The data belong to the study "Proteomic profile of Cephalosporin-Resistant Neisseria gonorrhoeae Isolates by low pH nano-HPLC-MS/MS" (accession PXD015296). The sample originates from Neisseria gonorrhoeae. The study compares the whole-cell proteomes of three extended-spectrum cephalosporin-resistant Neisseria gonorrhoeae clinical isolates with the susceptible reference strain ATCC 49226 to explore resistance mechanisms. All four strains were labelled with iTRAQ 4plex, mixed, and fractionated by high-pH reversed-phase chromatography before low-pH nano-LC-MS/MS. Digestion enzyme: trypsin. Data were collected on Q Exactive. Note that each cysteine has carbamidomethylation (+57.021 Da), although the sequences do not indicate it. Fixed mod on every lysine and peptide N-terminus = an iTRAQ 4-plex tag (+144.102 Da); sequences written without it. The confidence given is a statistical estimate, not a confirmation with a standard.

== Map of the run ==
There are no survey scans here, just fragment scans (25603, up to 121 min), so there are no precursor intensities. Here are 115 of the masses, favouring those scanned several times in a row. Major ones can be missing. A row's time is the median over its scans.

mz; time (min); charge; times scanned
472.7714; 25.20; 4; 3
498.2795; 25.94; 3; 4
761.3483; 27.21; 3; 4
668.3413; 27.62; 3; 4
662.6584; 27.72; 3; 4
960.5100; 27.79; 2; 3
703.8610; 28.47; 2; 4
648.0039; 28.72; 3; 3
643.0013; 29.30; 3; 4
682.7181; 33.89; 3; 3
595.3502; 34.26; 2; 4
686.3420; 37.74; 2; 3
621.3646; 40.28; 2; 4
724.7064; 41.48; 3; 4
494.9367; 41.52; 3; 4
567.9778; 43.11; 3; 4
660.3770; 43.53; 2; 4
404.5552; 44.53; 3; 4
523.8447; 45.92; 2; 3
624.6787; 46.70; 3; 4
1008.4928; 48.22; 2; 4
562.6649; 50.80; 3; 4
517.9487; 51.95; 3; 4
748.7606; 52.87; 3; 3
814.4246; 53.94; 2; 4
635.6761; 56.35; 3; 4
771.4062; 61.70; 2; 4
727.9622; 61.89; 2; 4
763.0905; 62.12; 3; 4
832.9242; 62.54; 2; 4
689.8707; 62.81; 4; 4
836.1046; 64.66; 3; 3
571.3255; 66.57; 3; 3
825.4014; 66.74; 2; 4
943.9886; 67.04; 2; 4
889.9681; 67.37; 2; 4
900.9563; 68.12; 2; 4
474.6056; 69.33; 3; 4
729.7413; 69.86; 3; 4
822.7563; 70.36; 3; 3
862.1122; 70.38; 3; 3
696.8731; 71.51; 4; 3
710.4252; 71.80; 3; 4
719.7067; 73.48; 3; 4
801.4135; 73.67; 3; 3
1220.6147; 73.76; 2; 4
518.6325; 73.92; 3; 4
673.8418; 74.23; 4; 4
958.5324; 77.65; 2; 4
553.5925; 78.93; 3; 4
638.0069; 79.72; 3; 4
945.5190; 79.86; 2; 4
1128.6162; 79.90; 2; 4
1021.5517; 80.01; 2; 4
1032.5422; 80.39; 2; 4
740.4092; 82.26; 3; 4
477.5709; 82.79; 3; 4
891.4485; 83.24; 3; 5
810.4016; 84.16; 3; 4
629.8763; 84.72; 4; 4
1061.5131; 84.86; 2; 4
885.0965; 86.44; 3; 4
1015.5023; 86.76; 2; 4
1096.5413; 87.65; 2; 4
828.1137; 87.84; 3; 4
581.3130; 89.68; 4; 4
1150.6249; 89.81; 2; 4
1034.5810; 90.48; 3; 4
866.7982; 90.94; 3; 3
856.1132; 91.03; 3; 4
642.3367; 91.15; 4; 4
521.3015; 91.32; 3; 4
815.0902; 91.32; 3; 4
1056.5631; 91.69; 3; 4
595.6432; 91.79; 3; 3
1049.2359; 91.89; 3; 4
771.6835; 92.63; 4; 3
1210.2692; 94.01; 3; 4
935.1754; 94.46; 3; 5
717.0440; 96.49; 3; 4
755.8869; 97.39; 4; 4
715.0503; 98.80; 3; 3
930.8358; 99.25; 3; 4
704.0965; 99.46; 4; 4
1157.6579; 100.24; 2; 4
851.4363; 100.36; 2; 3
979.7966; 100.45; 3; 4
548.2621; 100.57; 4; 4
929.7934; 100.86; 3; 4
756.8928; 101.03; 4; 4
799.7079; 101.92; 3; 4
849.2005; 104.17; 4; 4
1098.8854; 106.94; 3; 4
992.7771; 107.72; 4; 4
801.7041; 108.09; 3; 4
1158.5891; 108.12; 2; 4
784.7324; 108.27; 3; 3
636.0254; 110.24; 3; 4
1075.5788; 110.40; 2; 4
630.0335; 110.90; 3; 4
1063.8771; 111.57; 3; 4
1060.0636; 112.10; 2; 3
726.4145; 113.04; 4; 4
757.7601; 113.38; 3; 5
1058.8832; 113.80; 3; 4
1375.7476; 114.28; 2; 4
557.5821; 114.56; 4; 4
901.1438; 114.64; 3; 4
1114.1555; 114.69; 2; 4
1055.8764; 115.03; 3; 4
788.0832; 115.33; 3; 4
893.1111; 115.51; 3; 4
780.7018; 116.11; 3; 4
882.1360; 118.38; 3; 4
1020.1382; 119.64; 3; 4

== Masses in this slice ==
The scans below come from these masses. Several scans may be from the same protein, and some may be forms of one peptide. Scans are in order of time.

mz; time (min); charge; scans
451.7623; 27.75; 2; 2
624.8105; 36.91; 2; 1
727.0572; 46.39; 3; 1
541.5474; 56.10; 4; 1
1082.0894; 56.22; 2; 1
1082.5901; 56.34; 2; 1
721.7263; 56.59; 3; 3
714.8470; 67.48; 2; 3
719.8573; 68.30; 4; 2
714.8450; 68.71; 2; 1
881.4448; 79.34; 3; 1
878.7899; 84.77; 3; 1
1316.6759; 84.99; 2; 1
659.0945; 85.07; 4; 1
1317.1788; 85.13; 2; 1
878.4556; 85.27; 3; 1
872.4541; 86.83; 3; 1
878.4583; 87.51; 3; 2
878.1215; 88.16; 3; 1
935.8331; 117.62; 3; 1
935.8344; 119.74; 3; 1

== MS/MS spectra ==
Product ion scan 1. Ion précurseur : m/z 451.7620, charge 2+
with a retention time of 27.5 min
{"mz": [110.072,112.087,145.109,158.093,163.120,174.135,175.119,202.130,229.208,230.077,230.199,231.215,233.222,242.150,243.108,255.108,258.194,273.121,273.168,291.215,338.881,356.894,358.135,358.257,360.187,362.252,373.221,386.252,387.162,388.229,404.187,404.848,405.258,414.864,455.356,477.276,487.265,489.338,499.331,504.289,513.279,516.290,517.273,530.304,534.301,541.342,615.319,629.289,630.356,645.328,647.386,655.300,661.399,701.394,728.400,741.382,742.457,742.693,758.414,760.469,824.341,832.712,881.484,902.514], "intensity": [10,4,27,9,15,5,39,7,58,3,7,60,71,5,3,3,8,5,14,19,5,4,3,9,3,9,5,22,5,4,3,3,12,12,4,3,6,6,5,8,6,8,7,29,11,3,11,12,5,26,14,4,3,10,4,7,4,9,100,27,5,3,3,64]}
Fragment assignments:
- Imm-R-NH3, 112.087
- tag ion, 145.109
- y1-NH3, 158.093
- a1, 174.135
- y1, 175.119
- b1, 202.130
- y2-NH3, 273.121
- b2, 273.168
- a3, 358.257
- b3, 386.252
- y3-NH3, 387.162
- y3, 404.187
- b4, 499.331
- y4, 517.273
- y5, 630.356
- y6, 701.394
- b6, 728.400
- parent, 902.514
Likeliest peptide: GALLNDR
Confidence: high, 99%

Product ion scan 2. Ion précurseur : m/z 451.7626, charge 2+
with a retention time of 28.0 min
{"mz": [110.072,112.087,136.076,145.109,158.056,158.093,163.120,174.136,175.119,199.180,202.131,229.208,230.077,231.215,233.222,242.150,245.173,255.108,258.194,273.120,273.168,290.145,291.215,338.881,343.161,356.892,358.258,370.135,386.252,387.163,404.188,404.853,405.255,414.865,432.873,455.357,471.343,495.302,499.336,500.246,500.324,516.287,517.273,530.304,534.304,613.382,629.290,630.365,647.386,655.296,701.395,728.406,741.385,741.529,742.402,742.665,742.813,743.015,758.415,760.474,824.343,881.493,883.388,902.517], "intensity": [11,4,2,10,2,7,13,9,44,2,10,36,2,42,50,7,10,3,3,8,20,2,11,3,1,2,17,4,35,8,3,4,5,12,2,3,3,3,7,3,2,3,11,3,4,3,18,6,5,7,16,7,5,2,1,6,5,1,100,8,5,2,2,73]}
The same precursor as scan 1. Shared peaks include scan 1's b3, b4, b6, y1, y3, y4, y5 and y6.
Fragment assignments:
- Imm-R-NH3, 112.087
- tag ion, 145.109
- y1-NH3, 158.093
- a1, 174.136
- y1, 175.119
- b1, 202.131
- a2, 245.173
- y2-NH3, 273.120
- b2, 273.168
- y2, 290.145
- internal-LND, 343.161
- a3, 358.258
- b3, 386.252
- y3-NH3, 387.163
- y3, 404.188
- a4, 471.343
- b4, 499.336
- y4-NH3, 500.246
- y4, 517.273
- b5, 613.382
- y5, 630.365
- y6, 701.395
- b6, 728.406
- parent, 902.517
Likeliest peptide: GALLNDR
Confidence: high, 99%

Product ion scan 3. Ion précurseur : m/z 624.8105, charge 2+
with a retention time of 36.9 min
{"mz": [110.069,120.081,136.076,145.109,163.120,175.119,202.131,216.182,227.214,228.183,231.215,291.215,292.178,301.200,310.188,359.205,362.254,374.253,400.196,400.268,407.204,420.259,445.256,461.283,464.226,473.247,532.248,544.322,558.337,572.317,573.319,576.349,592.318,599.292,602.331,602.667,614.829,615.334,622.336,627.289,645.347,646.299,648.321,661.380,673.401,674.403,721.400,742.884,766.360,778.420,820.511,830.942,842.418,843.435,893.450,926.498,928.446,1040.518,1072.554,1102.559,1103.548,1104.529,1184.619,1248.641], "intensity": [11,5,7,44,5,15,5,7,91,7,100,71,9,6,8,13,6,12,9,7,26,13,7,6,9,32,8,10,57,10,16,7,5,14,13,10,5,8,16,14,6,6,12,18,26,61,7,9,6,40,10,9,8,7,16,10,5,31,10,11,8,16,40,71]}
Fragment assignments:
- Imm-F, 120.081
- Imm-Y, 136.076
- tag ion, 145.109
- y1, 291.215
- b1, 292.178
- y2-CH4SO, 374.253
- b2, 407.204
- y3-CH4SO, 461.283
- b3, 464.226
- y4-CH4SO, 558.337
- a4, 599.292
- y4, 622.336
- b4, 627.289
- y5-CH4SO, 721.400
- y6-CH4SO, 778.420
- y6, 842.418
- y7-CH4SO, 893.450
Likeliest peptide: FN(deam)GYPSM(ox)K
Confidence: low, 55%
Runners-up: none of these (low, 45%)

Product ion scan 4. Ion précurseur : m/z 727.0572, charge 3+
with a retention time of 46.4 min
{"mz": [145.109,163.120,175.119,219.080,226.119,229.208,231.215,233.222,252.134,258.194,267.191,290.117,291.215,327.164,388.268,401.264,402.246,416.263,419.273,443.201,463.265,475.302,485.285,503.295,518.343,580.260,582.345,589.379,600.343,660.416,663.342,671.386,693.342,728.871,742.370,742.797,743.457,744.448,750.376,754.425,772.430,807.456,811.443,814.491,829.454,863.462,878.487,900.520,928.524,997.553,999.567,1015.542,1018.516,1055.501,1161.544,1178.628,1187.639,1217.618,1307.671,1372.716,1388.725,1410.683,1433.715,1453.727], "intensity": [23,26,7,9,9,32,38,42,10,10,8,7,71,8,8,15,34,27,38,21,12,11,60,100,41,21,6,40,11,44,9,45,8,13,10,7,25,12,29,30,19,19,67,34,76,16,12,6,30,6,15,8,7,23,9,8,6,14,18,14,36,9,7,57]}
Fragment assignments:
- tag ion, 145.109
- internal-AM(ox), 219.080
- b1, 258.194
- internal-AM(ox)A, 290.117
- y1, 291.215
- internal-ASPA, 327.164
- a3, 388.268
- y2-H2O, 401.264
- y2-NH3, 402.246
- b3, 416.263
- y2, 419.273
- a4, 475.302
- b4-H2O, 485.285
- b4, 503.295
- y3, 518.343
- y4, 589.379
- b5, 600.343
- y5, 660.416
- b6, 671.386
- y6-CH4SO, 743.457
- b7-H2O, 754.425
- b7, 772.430
- y6, 807.456
- b8-H2O, 811.443
- y7-CH4SO, 814.491
- b8, 829.454
- y7, 878.487
- b9, 928.524
- b10-H2O, 997.553
- y9-CH4SO, 999.567
- b14, 1372.716
Likeliest peptide: LSASPATGVSTGQAM(ox)AAVQK
Confidence: high, 99%

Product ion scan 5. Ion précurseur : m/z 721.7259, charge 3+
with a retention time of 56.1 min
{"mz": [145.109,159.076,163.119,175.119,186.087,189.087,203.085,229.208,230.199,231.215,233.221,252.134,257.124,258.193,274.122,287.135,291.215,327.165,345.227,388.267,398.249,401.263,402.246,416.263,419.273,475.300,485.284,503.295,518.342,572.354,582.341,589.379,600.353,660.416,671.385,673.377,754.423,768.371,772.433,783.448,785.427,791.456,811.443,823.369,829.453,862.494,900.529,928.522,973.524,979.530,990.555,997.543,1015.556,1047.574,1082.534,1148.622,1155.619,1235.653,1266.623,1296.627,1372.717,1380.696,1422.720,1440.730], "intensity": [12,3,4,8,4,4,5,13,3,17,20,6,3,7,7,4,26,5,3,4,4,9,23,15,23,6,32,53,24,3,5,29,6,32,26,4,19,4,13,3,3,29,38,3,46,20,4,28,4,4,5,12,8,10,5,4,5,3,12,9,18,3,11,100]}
Compared with scan 4, this peptide measures about 15.99 Da lighter. Recurring here: scan 4's b8, b9, b14, y1, y2, y3, y4 and y5. Shifted by that mass: scan 4's y6 to 791.456, y7 to 862.494.
Fragment assignments:
- tag ion, 145.109
- internal-SA, 159.076
- internal-GQ, 186.087
- internal-ST, 189.087
- internal-AM, 203.085
- a1, 230.199
- internal-GQA, 257.124
- b1, 258.193
- internal-AMA, 274.122
- internal-TGQ, 287.135
- y1, 291.215
- internal-ASPA, 327.165
- b2, 345.227
- a3, 388.267
- b3-H2O, 398.249
- y2-H2O, 401.263
- y2-NH3, 402.246
- b3, 416.263
- y2, 419.273
- a4, 475.300
- b4-H2O, 485.284
- b4, 503.295
- y3, 518.342
- y4-NH3, 572.354
- b5-H2O, 582.341
- y4, 589.379
- b5, 600.353
- y5, 660.416
- b6, 671.385
- b7-H2O, 754.423
- b7, 772.433
- y6, 791.456
- b8-H2O, 811.443
- b8, 829.453
- y7, 862.494
- a9, 900.529
- b9, 928.522
- y8-NH3, 973.524
- y8, 990.555
- b10-H2O, 997.543
- b10, 1015.556
- y9, 1047.574
- y10, 1148.622
- b12-H2O, 1155.619
- y11, 1235.653
- b14, 1372.717
Likeliest peptide: LSASPATGVSTGQAMAAVQK
Confidence: high, 99%

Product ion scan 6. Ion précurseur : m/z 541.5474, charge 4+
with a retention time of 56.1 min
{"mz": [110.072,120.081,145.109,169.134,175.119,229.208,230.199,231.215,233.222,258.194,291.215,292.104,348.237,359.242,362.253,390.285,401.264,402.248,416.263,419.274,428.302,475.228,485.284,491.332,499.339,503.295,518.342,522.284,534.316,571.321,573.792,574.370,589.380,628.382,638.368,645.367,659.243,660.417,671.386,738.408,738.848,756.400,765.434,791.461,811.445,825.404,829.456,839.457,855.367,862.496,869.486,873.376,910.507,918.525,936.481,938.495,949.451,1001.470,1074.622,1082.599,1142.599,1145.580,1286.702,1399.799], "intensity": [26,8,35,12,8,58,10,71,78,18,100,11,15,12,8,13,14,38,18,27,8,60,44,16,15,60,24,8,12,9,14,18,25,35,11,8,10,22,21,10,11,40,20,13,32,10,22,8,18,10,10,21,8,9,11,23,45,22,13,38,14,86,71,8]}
The same neutral mass as scan 5, at another charge and at about the same time. The peaks in common include scan 5's b8, y1, y2, y3, y4, y5, y6 and y7.
Fragment assignments:
- tag ion, 145.109
- a1, 230.199
- b1, 258.194
- y1, 291.215
- y2-H2O, 401.264
- y2-NH3, 402.248
- b3, 416.263
- y2, 419.274
- b4-H2O, 485.284
- b4, 503.295
- y3, 518.342
- y4, 589.380
- y5, 660.417
- b6, 671.386
- y6, 791.461
- b8-H2O, 811.445
- b8, 829.456
- y7, 862.496
- b9-H2O, 910.507
Likeliest peptide: LSASPATGVSTGQAMAAVQK
Confidence: high, 99%
Looks chimeric with: IIGAEHIPDRPSVICAK, charge 4, m/z 541.81; its peaks: y2 362.253, b3 428.302, b4 499.339, y3 522.284, b5 628.382, b6 765.434, y7 918.525, y8 1074.622, y10 1286.702

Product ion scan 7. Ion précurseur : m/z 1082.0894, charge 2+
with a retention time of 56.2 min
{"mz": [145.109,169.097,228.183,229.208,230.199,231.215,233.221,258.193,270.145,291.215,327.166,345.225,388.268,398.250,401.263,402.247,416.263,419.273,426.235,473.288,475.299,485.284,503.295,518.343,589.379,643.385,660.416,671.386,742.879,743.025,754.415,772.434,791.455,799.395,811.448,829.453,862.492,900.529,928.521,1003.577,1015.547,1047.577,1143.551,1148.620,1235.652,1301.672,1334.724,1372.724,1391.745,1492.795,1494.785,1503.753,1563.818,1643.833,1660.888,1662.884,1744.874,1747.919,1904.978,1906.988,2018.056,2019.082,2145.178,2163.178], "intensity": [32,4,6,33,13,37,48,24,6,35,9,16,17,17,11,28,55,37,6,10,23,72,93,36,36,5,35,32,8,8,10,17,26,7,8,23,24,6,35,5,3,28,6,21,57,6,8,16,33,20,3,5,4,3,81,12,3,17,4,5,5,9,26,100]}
The same neutral mass as scan 6, at another charge and at about the same time. Recurring here: that scan's b8, y1, y2, y3, y4, y5, y6 and y7.
Fragment assignments:
- tag ion, 145.109
- internal-PA, 169.097
- a1, 230.199
- b1, 258.193
- internal-PAT, 270.145
- y1, 291.215
- internal-ASPA, 327.166
- b2, 345.225
- a3, 388.268
- b3-H2O, 398.250
- y2-H2O, 401.263
- y2-NH3, 402.247
- b3, 416.263
- y2, 419.273
- internal-PATGV, 426.235
- a4, 475.299
- b4-H2O, 485.284
- b4, 503.295
- y3, 518.343
- y4, 589.379
- y5-NH3, 643.385
- y5, 660.416
- b6, 671.386
- b7-H2O, 754.415
- b7, 772.434
- y6, 791.455
- b8-H2O, 811.448
- b8, 829.453
- y7, 862.492
- a9, 900.529
- b9, 928.521
- b10, 1015.547
- y9, 1047.577
- y10, 1148.620
- y11, 1235.652
- b13, 1301.672
- y12, 1334.724
- b14, 1372.724
- y13, 1391.745
- y14, 1492.795
- b15, 1503.753
- y15, 1563.818
- y16, 1660.888
- y17, 1747.919
- parent, 2163.178
Likeliest peptide: LSASPATGVSTGQAMAAVQK
Confidence: high, 99%

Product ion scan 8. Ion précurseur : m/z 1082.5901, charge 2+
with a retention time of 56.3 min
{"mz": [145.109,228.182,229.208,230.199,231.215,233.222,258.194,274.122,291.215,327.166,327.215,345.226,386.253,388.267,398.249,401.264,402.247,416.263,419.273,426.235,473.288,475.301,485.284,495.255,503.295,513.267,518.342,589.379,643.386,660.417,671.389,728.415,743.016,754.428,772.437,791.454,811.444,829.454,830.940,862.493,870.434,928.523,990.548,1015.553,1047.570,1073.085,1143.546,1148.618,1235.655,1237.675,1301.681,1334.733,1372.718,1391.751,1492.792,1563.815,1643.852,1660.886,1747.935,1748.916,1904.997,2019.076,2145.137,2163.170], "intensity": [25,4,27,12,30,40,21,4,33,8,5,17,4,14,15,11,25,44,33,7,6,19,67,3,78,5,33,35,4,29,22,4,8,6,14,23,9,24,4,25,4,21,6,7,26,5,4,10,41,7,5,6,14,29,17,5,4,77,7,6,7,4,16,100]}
Fragment assignments:
- tag ion, 145.109
- a1, 230.199
- b1, 258.194
- internal-AMA, 274.122
- y1, 291.215
- internal-ASPA, 327.166
- b2-H2O, 327.215
- b2, 345.226
- a3, 388.267
- b3-H2O, 398.249
- y2-H2O, 401.264
- y2-NH3, 402.247
- b3, 416.263
- y2, 419.273
- internal-PATGV, 426.235
- a4, 475.301
- b4-H2O, 485.284
- b4, 503.295
- internal-PATGVS, 513.267
- y3, 518.342
- y4, 589.379
- y5-NH3, 643.386
- y5, 660.417
- b6, 671.389
- b7-H2O, 754.428
- b7, 772.437
- y6, 791.454
- b8-H2O, 811.444
- b8, 829.454
- y16^2, 830.940
- y7, 862.493
- b9, 928.523
- y8, 990.548
- b10, 1015.553
- y9, 1047.570
- parent-H2O^2, 1073.085
- y10, 1148.618
- y11, 1235.655
- b13, 1301.681
- y12, 1334.733
- b14, 1372.718
- y13, 1391.751
- y14, 1492.792
- y16-NH3, 1643.852
- y16, 1660.886
- parent, 2163.170
Likeliest peptide: LSASPATGVSTGQAMAAVQK via the M+1 peak
Confidence: high, 99%

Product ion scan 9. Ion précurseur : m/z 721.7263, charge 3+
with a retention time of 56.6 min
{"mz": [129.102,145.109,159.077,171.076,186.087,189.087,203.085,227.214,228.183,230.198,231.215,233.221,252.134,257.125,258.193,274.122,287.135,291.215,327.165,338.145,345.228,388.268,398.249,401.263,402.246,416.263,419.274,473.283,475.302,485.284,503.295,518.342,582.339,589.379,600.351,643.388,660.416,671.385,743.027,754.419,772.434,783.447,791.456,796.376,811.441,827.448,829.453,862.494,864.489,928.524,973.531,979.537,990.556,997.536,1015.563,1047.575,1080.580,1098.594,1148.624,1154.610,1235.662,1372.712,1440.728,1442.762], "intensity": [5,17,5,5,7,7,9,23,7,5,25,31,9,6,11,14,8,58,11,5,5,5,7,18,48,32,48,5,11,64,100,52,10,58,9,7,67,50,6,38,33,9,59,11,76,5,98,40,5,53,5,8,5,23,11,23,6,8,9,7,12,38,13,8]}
The same precursor as scan 5. Recurring here: that scan's y4, y5, y6, y7, y8, y9, y10 and y11.
Fragment assignments:
- tag ion, 145.109
- internal-SA, 159.077
- internal-ST-H2O, 171.076
- internal-GQ, 186.087
- internal-ST, 189.087
- internal-AM, 203.085
- a1, 230.198
- internal-GQA, 257.125
- b1, 258.193
- internal-AMA, 274.122
- internal-TGQ, 287.135
- y1, 291.215
- internal-ASPA, 327.165
- b2, 345.228
- a3, 388.268
- b3-H2O, 398.249
- y2-H2O, 401.263
- y2-NH3, 402.246
- b3, 416.263
- y2, 419.274
- a4, 475.302
- b4-H2O, 485.284
- b4, 503.295
- y3, 518.342
- b5-H2O, 582.339
- y4, 589.379
- b5, 600.351
- y5-NH3, 643.388
- y5, 660.416
- b6, 671.385
- b7-H2O, 754.419
- b7, 772.434
- y6, 791.456
- b8-H2O, 811.441
- b8, 829.453
- y7, 862.494
- b9, 928.524
- y8-NH3, 973.531
- y8, 990.556
- b10-H2O, 997.536
- b10, 1015.563
- y9, 1047.575
- b11-H2O, 1098.594
- y10, 1148.624
- y11, 1235.662
- b14, 1372.712
Likeliest peptide: LSASPATGVSTGQAMAAVQK
Confidence: high, 99%

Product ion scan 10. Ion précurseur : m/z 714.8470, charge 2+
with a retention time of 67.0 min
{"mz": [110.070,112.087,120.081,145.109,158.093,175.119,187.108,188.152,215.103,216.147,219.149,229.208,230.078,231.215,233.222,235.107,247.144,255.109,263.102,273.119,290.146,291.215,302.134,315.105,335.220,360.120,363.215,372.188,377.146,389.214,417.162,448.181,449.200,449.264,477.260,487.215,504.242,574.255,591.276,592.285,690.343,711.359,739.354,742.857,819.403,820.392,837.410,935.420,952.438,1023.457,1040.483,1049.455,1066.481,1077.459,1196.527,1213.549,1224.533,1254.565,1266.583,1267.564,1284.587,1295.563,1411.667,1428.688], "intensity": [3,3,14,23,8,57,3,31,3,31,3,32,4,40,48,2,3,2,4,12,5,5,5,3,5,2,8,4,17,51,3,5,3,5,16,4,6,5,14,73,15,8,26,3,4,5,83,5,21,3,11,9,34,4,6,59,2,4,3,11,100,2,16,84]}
Fragment assignments:
- Imm-R-NH3, 112.087
- Imm-F, 120.081
- tag ion, 145.109
- y1-NH3, 158.093
- y1, 175.119
- internal-VS, 187.108
- a1, 188.152
- internal-DV, 215.103
- b1, 216.147
- internal-FV-CO, 219.149
- internal-ND, 230.078
- internal-DF-CO, 235.107
- internal-FV, 247.144
- internal-DF, 263.102
- y2-NH3, 273.119
- y2, 290.146
- internal-VSD, 302.134
- a2, 335.220
- b2, 363.215
- y3-NH3, 372.188
- internal-FND, 377.146
- y3, 389.214
- internal-SDVD, 417.162
- internal-DFVS, 449.200
- a3, 449.264
- b3, 477.260
- y4-NH3, 487.215
- y4, 504.242
- y5, 591.276
- b4, 592.285
- y6, 690.343
- a5, 711.359
- b5, 739.354
- y7-H2O, 819.403
- y7-NH3, 820.392
- y7, 837.410
- y8-NH3, 935.420
- y8, 952.438
- b8-NH3, 1023.457
- b8, 1040.483
- y9-NH3, 1049.455
- y9, 1066.481
- y10-NH3, 1196.527
- y10, 1213.549
- parent, 1428.688
Likeliest peptide: AFNDFVSDVDR
Confidence: high, 99%

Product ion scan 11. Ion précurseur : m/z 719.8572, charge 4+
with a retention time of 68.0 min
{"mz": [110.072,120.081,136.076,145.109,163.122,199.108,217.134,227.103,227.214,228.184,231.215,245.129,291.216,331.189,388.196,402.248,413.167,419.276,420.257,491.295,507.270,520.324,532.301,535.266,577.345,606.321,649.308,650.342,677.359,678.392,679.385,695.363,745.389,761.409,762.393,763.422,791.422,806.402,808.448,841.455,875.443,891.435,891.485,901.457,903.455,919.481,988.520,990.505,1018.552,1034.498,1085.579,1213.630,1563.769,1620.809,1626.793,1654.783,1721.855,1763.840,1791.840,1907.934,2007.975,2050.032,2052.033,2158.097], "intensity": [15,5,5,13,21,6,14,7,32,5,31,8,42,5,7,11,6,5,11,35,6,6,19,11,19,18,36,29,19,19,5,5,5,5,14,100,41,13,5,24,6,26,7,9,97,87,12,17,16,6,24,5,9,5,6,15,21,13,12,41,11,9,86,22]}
Fragment assignments: none made
Likeliest peptide: unidentified

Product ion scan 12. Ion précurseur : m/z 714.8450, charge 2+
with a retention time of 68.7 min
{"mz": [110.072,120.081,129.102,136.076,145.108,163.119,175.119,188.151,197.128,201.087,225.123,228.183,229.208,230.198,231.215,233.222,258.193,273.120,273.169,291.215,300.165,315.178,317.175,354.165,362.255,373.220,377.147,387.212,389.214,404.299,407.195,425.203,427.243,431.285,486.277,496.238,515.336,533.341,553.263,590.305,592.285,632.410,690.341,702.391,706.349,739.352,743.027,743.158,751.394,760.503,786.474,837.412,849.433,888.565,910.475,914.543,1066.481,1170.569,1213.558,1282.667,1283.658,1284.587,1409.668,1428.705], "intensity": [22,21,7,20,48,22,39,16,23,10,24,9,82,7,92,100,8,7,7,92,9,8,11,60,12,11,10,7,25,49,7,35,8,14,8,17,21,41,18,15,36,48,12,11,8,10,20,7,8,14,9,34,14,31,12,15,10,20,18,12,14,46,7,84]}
Same precursor as scan 10, but 2 min later. The peaks in common include scan 10's b4, b5, y1, y3, y6, y7, y9 and y10.
Fragment assignments:
- Imm-F, 120.081
- tag ion, 145.108
- y1, 175.119
- a1, 188.151
- y2-NH3, 273.120
- y3, 389.214
- b4, 592.285
- y6, 690.341
- b5, 739.352
- y7, 837.412
- y9, 1066.481
- y10, 1213.558
Likeliest peptide: AFNDFVSDVDR
Confidence: fairly high, 90%

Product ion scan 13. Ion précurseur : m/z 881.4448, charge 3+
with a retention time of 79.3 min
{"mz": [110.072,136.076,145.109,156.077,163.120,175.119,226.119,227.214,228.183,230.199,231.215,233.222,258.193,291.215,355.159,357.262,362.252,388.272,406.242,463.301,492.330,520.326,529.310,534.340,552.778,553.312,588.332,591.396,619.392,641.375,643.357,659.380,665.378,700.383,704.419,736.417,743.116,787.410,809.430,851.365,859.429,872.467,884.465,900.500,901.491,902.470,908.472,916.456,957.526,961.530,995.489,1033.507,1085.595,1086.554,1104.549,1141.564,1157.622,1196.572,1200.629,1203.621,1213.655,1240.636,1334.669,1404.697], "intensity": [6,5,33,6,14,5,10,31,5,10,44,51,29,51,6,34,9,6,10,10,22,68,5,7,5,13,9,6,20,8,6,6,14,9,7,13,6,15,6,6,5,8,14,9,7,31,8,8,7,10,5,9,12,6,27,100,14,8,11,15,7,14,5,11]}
Fragment assignments:
- tag ion, 145.109
- a1, 230.199
- b1, 258.193
- y1, 291.215
- y2, 362.252
- y3, 463.301
- b4, 529.310
- y4, 534.340
- b5, 643.357
- y5, 665.378
- y6, 736.417
- b8-H2O, 884.465
- b8, 902.470
- b9, 1033.507
- b10, 1104.549
- b11, 1203.621
- b12, 1334.669
Likeliest peptide: LN(deam)GVNTTGMAVMLSNSGNAMATAK
Confidence: fairly high, 95%

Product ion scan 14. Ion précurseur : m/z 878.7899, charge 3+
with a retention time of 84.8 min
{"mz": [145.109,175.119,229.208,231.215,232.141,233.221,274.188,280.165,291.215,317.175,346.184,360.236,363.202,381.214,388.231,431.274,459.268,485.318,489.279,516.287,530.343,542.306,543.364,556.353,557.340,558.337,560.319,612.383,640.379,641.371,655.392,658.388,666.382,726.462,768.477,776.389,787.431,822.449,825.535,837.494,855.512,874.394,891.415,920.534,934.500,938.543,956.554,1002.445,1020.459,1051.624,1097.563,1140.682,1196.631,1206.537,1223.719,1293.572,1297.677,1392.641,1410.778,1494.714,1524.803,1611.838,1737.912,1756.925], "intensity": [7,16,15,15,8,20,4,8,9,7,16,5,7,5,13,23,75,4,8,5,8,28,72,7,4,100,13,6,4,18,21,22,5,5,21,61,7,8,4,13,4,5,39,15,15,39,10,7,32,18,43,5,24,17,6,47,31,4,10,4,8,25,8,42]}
Fragment assignments:
- tag ion, 145.109
- y1, 175.119
- b1, 232.141
- y2, 274.188
- a3, 360.236
- b3, 388.231
- a4, 431.274
- b4, 459.268
- y4, 489.279
- a5, 530.343
- b5, 558.337
- b6, 655.392
- b7, 768.477
- y7, 776.389
- b8-H2O, 837.494
- b8, 855.512
- y8-NH3, 874.394
- y8, 891.415
- b9-H2O, 938.543
- b9, 956.554
- y9-H2O, 1002.445
- y9, 1020.459
- b10-H2O, 1051.624
- b11, 1140.682
- y10, 1206.537
- b12-H2O, 1223.719
- y11, 1293.572
- y12, 1392.641
Likeliest peptide: SGVAVPLSTIATVSWEN(deam)GTEQSVR via the M+1 peak
Confidence: fairly high, 90%

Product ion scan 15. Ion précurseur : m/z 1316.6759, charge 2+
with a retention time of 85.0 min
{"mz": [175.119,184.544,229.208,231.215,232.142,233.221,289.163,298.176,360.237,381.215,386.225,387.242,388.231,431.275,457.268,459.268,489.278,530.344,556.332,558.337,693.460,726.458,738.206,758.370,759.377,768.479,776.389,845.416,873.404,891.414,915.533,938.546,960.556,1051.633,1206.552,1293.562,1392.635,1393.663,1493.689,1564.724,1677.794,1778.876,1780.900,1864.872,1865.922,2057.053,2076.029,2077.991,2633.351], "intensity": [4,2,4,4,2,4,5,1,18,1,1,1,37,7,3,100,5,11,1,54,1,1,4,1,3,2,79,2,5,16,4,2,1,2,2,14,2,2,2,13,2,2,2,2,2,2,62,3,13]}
Fragment assignments:
- y1, 175.119
- b1, 232.142
- b2, 289.163
- internal-PLS, 298.176
- a3, 360.237
- b3, 388.231
- a4, 431.275
- b4, 459.268
- y4, 489.278
- a5, 530.344
- b5, 558.337
- b7, 768.479
- y7, 776.389
- y8-NH3, 873.404
- b9-H2O, 938.546
- b10-H2O, 1051.633
Likeliest peptide: SGVAVPLSTIATVSWENGTEQSVR
Confidence: fairly high, 90%

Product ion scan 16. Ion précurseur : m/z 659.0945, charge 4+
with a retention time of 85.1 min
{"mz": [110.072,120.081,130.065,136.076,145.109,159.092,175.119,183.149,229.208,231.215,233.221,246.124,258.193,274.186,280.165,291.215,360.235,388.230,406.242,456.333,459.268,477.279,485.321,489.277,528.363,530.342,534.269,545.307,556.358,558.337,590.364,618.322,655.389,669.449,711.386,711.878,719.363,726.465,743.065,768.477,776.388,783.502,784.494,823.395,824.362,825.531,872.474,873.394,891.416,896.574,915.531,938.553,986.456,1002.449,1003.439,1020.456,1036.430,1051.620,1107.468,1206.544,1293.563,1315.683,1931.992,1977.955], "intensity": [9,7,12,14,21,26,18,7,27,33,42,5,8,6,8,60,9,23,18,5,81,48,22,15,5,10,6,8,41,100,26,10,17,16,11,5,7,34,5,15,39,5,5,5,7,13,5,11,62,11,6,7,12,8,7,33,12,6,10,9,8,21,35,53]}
Against scan 15, the neutral mass is about 1.01 Da heavier. The peaks in common include scan 15's b3, b4, b5, b7, y1, y4 and y7.
Fragment assignments:
- tag ion, 145.109
- Imm-W, 159.092
- y1, 175.119
- y2, 274.186
- a3, 360.235
- b3, 388.230
- b4, 459.268
- y4, 489.277
- a5, 530.342
- b5, 558.337
- y5, 618.322
- b6, 655.389
- y6, 719.363
- b7, 768.477
- y7, 776.388
- y8-H2O, 873.394
- y8, 891.416
- b9-H2O, 938.553
- y9-H2O, 1002.449
- y9-NH3, 1003.439
- y9, 1020.456
- b10-H2O, 1051.620
- y10, 1206.544
- y11, 1293.563
Likeliest peptide: SGVAVPLSTIATVSWEN(deam)GTEQSVR
Confidence: high, 99%

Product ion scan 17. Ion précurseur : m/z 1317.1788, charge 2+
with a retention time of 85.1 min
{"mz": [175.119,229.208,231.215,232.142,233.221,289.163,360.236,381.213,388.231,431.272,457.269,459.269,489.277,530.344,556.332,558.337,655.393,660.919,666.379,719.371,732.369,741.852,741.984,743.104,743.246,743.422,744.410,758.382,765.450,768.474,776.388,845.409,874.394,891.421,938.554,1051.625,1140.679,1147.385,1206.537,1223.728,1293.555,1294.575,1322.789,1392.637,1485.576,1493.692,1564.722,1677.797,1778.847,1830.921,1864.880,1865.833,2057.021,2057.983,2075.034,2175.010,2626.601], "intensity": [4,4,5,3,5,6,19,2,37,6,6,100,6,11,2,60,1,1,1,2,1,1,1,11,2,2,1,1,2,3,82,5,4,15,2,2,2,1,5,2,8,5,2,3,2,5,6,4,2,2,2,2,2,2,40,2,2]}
The same neutral mass as scan 16, at another charge and at about the same time. The peaks in common include scan 16's b6, b7, y1, y4, y6, y7, y8 and y10.
Fragment assignments:
- y1, 175.119
- b1, 232.142
- b2, 289.163
- a3, 360.236
- b3, 388.231
- a4, 431.272
- b4, 459.269
- y4, 489.277
- a5, 530.344
- b5, 558.337
- b6, 655.393
- y6, 719.371
- y7-H2O, 758.382
- b7, 768.474
- y7, 776.388
- y8-NH3, 874.394
- y8, 891.421
- b9-H2O, 938.554
- b10-H2O, 1051.625
- b11, 1140.679
- y10, 1206.537
- b13-H2O, 1322.789
- y12, 1392.637
- y13, 1493.692
- y14, 1564.722
- y15, 1677.797
- y16, 1778.847
Likeliest peptide: SGVAVPLSTIATVSWEN(deam)GTEQSVR
Confidence: high, 99%

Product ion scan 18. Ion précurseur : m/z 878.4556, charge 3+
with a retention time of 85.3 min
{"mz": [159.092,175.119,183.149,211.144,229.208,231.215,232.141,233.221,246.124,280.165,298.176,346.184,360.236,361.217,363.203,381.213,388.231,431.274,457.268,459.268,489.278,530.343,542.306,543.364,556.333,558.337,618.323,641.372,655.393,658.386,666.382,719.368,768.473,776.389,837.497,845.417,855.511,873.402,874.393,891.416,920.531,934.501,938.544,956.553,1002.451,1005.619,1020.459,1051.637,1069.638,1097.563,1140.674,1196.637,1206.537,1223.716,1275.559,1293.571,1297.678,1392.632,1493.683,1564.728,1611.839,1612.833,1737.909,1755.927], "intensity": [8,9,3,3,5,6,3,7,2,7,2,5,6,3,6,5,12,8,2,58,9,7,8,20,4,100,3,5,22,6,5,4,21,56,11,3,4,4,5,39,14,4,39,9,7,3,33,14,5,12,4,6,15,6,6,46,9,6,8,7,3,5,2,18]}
Same neutral mass as scan 17, in a different charge state and at about the same time. Recurring here: that scan's y4, y6, y7, y8, y10, y12, y13 and y14.
Fragment assignments:
- Imm-W, 159.092
- y1, 175.119
- internal-PL-CO, 183.149
- internal-PL, 211.144
- b1, 232.141
- internal-PLS-H2O, 280.165
- internal-PLS, 298.176
- a3, 360.236
- y3, 361.217
- b3, 388.231
- a4, 431.274
- b4, 459.268
- y4, 489.278
- a5, 530.343
- b5, 558.337
- y5, 618.323
- b6, 655.393
- y6, 719.368
- b7, 768.473
- y7, 776.389
- b8-H2O, 837.497
- b8, 855.511
- y8-H2O, 873.402
- y8-NH3, 874.393
- y8, 891.416
- b9-H2O, 938.544
- b9, 956.553
- y9-H2O, 1002.451
- y9, 1020.459
- b10, 1069.638
- b11, 1140.674
- y10, 1206.537
- b12-H2O, 1223.716
- y11-H2O, 1275.559
- y11, 1293.571
- y12, 1392.632
- y13, 1493.683
- y14, 1564.728
Likeliest peptide: SGVAVPLSTIATVSWEN(deam)GTEQSVR
Confidence: high, 99%

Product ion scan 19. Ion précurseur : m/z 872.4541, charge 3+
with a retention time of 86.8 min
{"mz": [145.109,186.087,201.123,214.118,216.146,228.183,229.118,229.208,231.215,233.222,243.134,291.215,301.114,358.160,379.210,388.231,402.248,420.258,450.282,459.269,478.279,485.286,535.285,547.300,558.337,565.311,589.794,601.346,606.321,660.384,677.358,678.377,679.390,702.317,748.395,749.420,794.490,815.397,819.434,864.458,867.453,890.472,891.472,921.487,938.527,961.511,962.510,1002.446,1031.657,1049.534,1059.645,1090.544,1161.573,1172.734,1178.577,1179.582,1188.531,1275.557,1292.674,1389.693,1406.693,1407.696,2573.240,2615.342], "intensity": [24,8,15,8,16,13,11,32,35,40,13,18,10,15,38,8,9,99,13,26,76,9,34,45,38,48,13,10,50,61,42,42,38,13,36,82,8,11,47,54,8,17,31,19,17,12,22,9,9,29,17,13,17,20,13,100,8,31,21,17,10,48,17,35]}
Fragment assignments:
- tag ion, 145.109
- b3, 388.231
- b4, 459.269
- b5, 558.337
- y9, 1002.446
- y10, 1188.531
- y11, 1275.557
- parent, 2615.342
Likeliest peptide: SGVAVPLSTIATVSWEN(-nh3)GTEQSVR
Confidence: very low, 30%
Runners-up: SGVAVPLSTIATVSWENGTEQ(-nh3)SVR (very low, 5%); none of these (medium, 65%)

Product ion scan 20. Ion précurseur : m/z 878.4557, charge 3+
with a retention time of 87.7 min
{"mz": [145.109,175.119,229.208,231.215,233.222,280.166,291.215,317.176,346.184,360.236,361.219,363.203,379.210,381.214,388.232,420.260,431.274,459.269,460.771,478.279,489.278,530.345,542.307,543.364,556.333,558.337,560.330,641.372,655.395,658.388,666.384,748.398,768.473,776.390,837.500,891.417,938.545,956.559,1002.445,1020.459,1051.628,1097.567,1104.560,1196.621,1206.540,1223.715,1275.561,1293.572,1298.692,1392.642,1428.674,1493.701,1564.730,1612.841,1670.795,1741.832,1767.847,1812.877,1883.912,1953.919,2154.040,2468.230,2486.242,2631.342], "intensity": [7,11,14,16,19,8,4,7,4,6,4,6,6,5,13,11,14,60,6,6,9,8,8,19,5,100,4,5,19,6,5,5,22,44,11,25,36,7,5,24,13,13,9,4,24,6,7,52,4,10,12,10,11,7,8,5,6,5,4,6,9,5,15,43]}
Same precursor as scan 18, but 2 min later. Recurring here: scan 18's y7, y8, y9, y10, y11, y12, y13 and y14.
Fragment assignments:
- tag ion, 145.109
- y1, 175.119
- a3, 360.236
- y3, 361.219
- b3, 388.232
- a4, 431.274
- b4, 459.269
- y4, 489.278
- a5, 530.345
- b5, 558.337
- b6, 655.395
- b7, 768.473
- y7, 776.390
- b8-H2O, 837.500
- y8, 891.417
- b9-H2O, 938.545
- b9, 956.559
- y9-H2O, 1002.445
- y9, 1020.459
- b10-H2O, 1051.628
- y10, 1206.540
- b12-H2O, 1223.715
- y11-H2O, 1275.561
- y11, 1293.572
- y12, 1392.642
- y13, 1493.701
- y14, 1564.730
Likeliest peptide: SGVAVPLSTIATVSWEN(deam)GTEQSVR
Confidence: high, 99%

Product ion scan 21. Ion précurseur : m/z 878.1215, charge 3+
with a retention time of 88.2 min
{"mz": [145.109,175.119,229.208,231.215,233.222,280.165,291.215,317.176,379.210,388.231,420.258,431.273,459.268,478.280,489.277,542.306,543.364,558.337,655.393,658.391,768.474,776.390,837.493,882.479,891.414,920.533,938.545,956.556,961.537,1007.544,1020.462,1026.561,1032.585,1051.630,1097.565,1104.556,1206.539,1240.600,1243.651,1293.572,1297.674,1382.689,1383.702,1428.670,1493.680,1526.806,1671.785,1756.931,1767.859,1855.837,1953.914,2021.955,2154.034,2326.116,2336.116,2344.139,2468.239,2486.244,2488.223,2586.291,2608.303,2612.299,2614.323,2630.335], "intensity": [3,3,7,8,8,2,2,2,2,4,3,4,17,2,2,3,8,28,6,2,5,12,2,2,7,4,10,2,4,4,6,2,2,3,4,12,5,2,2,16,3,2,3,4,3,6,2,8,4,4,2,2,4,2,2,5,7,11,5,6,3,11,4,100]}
Same neutral mass as scan 15, in a different charge state, but 3 min later. Recurring here: that scan's b3, b4, b5, b7, y1, y4 and y7.
Fragment assignments:
- tag ion, 145.109
- y1, 175.119
- b3, 388.231
- a4, 431.273
- b4, 459.268
- y4, 489.277
- b5, 558.337
- b6, 655.393
- b7, 768.474
- y7, 776.390
- b8-H2O, 837.493
- b9-H2O, 938.545
- b9, 956.556
- b10-H2O, 1051.630
Likeliest peptide: SGVAVPLSTIATVSWENGTEQSVR
Confidence: fairly high, 90%

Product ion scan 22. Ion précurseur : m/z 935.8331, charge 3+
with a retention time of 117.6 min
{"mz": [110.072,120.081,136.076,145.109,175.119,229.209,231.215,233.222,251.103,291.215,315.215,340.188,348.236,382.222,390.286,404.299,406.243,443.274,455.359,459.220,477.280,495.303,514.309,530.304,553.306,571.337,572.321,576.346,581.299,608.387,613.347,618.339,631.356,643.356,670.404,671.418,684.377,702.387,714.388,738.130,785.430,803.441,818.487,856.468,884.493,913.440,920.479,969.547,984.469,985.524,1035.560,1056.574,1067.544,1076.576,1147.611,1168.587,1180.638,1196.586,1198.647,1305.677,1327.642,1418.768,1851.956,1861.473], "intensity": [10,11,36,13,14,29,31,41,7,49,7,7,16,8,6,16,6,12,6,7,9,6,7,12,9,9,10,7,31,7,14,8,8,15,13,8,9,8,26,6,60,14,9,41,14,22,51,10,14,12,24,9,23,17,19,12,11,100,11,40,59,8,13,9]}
Fragment assignments:
- Imm-F, 120.081
- tag ion, 145.109
- y1, 175.119
- b4, 530.304
- b5-H2O, 613.347
- b5, 631.356
- y6, 671.418
- b6-H2O, 684.377
- b6, 702.387
- b7-H2O, 785.430
- b7, 803.441
- y7, 818.487
- b8-H2O, 884.493
- b10-H2O, 1056.574
- y9, 1076.576
- y10, 1147.611
- y12, 1305.677
- y13, 1418.768
Likeliest peptide: GQTVTATVTAQGQLGTAEEFGNVILR
Confidence: fairly high, 90%

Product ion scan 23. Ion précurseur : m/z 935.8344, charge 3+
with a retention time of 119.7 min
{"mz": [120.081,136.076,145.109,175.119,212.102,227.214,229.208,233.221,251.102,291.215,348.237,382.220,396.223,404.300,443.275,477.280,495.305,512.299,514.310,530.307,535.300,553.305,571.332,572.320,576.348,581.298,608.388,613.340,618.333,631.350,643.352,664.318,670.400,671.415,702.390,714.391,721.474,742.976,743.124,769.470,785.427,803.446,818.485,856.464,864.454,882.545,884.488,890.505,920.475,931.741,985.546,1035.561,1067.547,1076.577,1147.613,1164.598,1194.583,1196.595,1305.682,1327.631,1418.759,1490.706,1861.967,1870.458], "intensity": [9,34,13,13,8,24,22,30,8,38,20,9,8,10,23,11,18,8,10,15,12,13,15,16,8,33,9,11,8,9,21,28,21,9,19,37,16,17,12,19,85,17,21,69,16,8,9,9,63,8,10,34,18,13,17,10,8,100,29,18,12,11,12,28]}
Same precursor as scan 22, but 2 min later. Recurring here: that scan's b7, y1, y6, y7, y9, y10, y12 and y13.
Fragment assignments:
- Imm-F, 120.081
- tag ion, 145.109
- y1, 175.119
- b4-H2O, 512.299
- b4, 530.307
- b5-H2O, 613.340
- b5, 631.350
- y6, 671.415
- b6, 702.390
- b7-H2O, 785.427
- b7, 803.446
- y7, 818.485
- b8-H2O, 884.488
- b9-H2O, 985.546
- y9, 1076.577
- y10, 1147.613
- y12, 1305.682
- y13, 1418.759
Likeliest peptide: GQTVTATVTAQGQLGTAEEFGNVILR
Confidence: fairly high, 90%

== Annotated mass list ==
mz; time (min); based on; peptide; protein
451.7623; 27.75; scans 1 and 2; GALLNDR; Inositol-1-monophosphatase (A0AB74E9U4)
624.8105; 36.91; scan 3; FN(deam)GYPSM(ox)K (uncertain); mtrD, if the peptide is right
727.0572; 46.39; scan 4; LSASPATGVSTGQAM(ox)AAVQK; mtrD
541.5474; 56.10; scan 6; LSASPATGVSTGQAMAAVQK; mtrD
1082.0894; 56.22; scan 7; LSASPATGVSTGQAMAAVQK; mtrD
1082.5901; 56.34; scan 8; LSASPATGVSTGQAMAAVQK via the M+1 peak; mtrD
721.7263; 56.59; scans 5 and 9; LSASPATGVSTGQAMAAVQK; mtrD
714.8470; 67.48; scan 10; AFNDFVSDVDR; Inositol-1-monophosphatase (A0AB74E9U4)
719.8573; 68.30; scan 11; unknown; -
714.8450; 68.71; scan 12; AFNDFVSDVDR; Inositol-1-monophosphatase (A0AB74E9U4)
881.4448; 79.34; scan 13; LN(deam)GVNTTGMAVMLSNSGNAMATAK; mtrD
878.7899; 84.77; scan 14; SGVAVPLSTIATVSWEN(deam)GTEQSVR via the M+1 peak; mtrD
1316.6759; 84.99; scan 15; SGVAVPLSTIATVSWENGTEQSVR; mtrD
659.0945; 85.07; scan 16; SGVAVPLSTIATVSWEN(deam)GTEQSVR; mtrD
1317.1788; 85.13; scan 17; SGVAVPLSTIATVSWEN(deam)GTEQSVR; mtrD
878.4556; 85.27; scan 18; SGVAVPLSTIATVSWEN(deam)GTEQSVR; mtrD
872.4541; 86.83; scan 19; SGVAVPLSTIATVSWEN(-nh3)GTEQSVR (only a guess); mtrD, if the peptide is right
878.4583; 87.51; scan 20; SGVAVPLSTIATVSWEN(deam)GTEQSVR; mtrD
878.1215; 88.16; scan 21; SGVAVPLSTIATVSWENGTEQSVR; mtrD
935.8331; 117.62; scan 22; GQTVTATVTAQGQLGTAEEFGNVILR; mtrD
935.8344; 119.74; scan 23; GQTVTATVTAQGQLGTAEEFGNVILR; mtrD

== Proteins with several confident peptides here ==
- Scans 1, 2, 10 and 12: 2 peptides of Inositol-1-monophosphatase (suhB_2, A0AB74E9U4). These scans cover residues 35-45 and 132-138 of its 261 residues.
- Scans 4, 5, 6, 7, 8, 9, 13, 14, 15, 16, 17, 18, 20, 21, 22 and 23: 4 peptides of Efflux pump membrane transporter (mtrD, A0AAQ1IJM7). These scans cover residues 225-250, 279-302, 792-815 and 824-843 of its 1067 residues. Scans 3 and 19 may belong here too.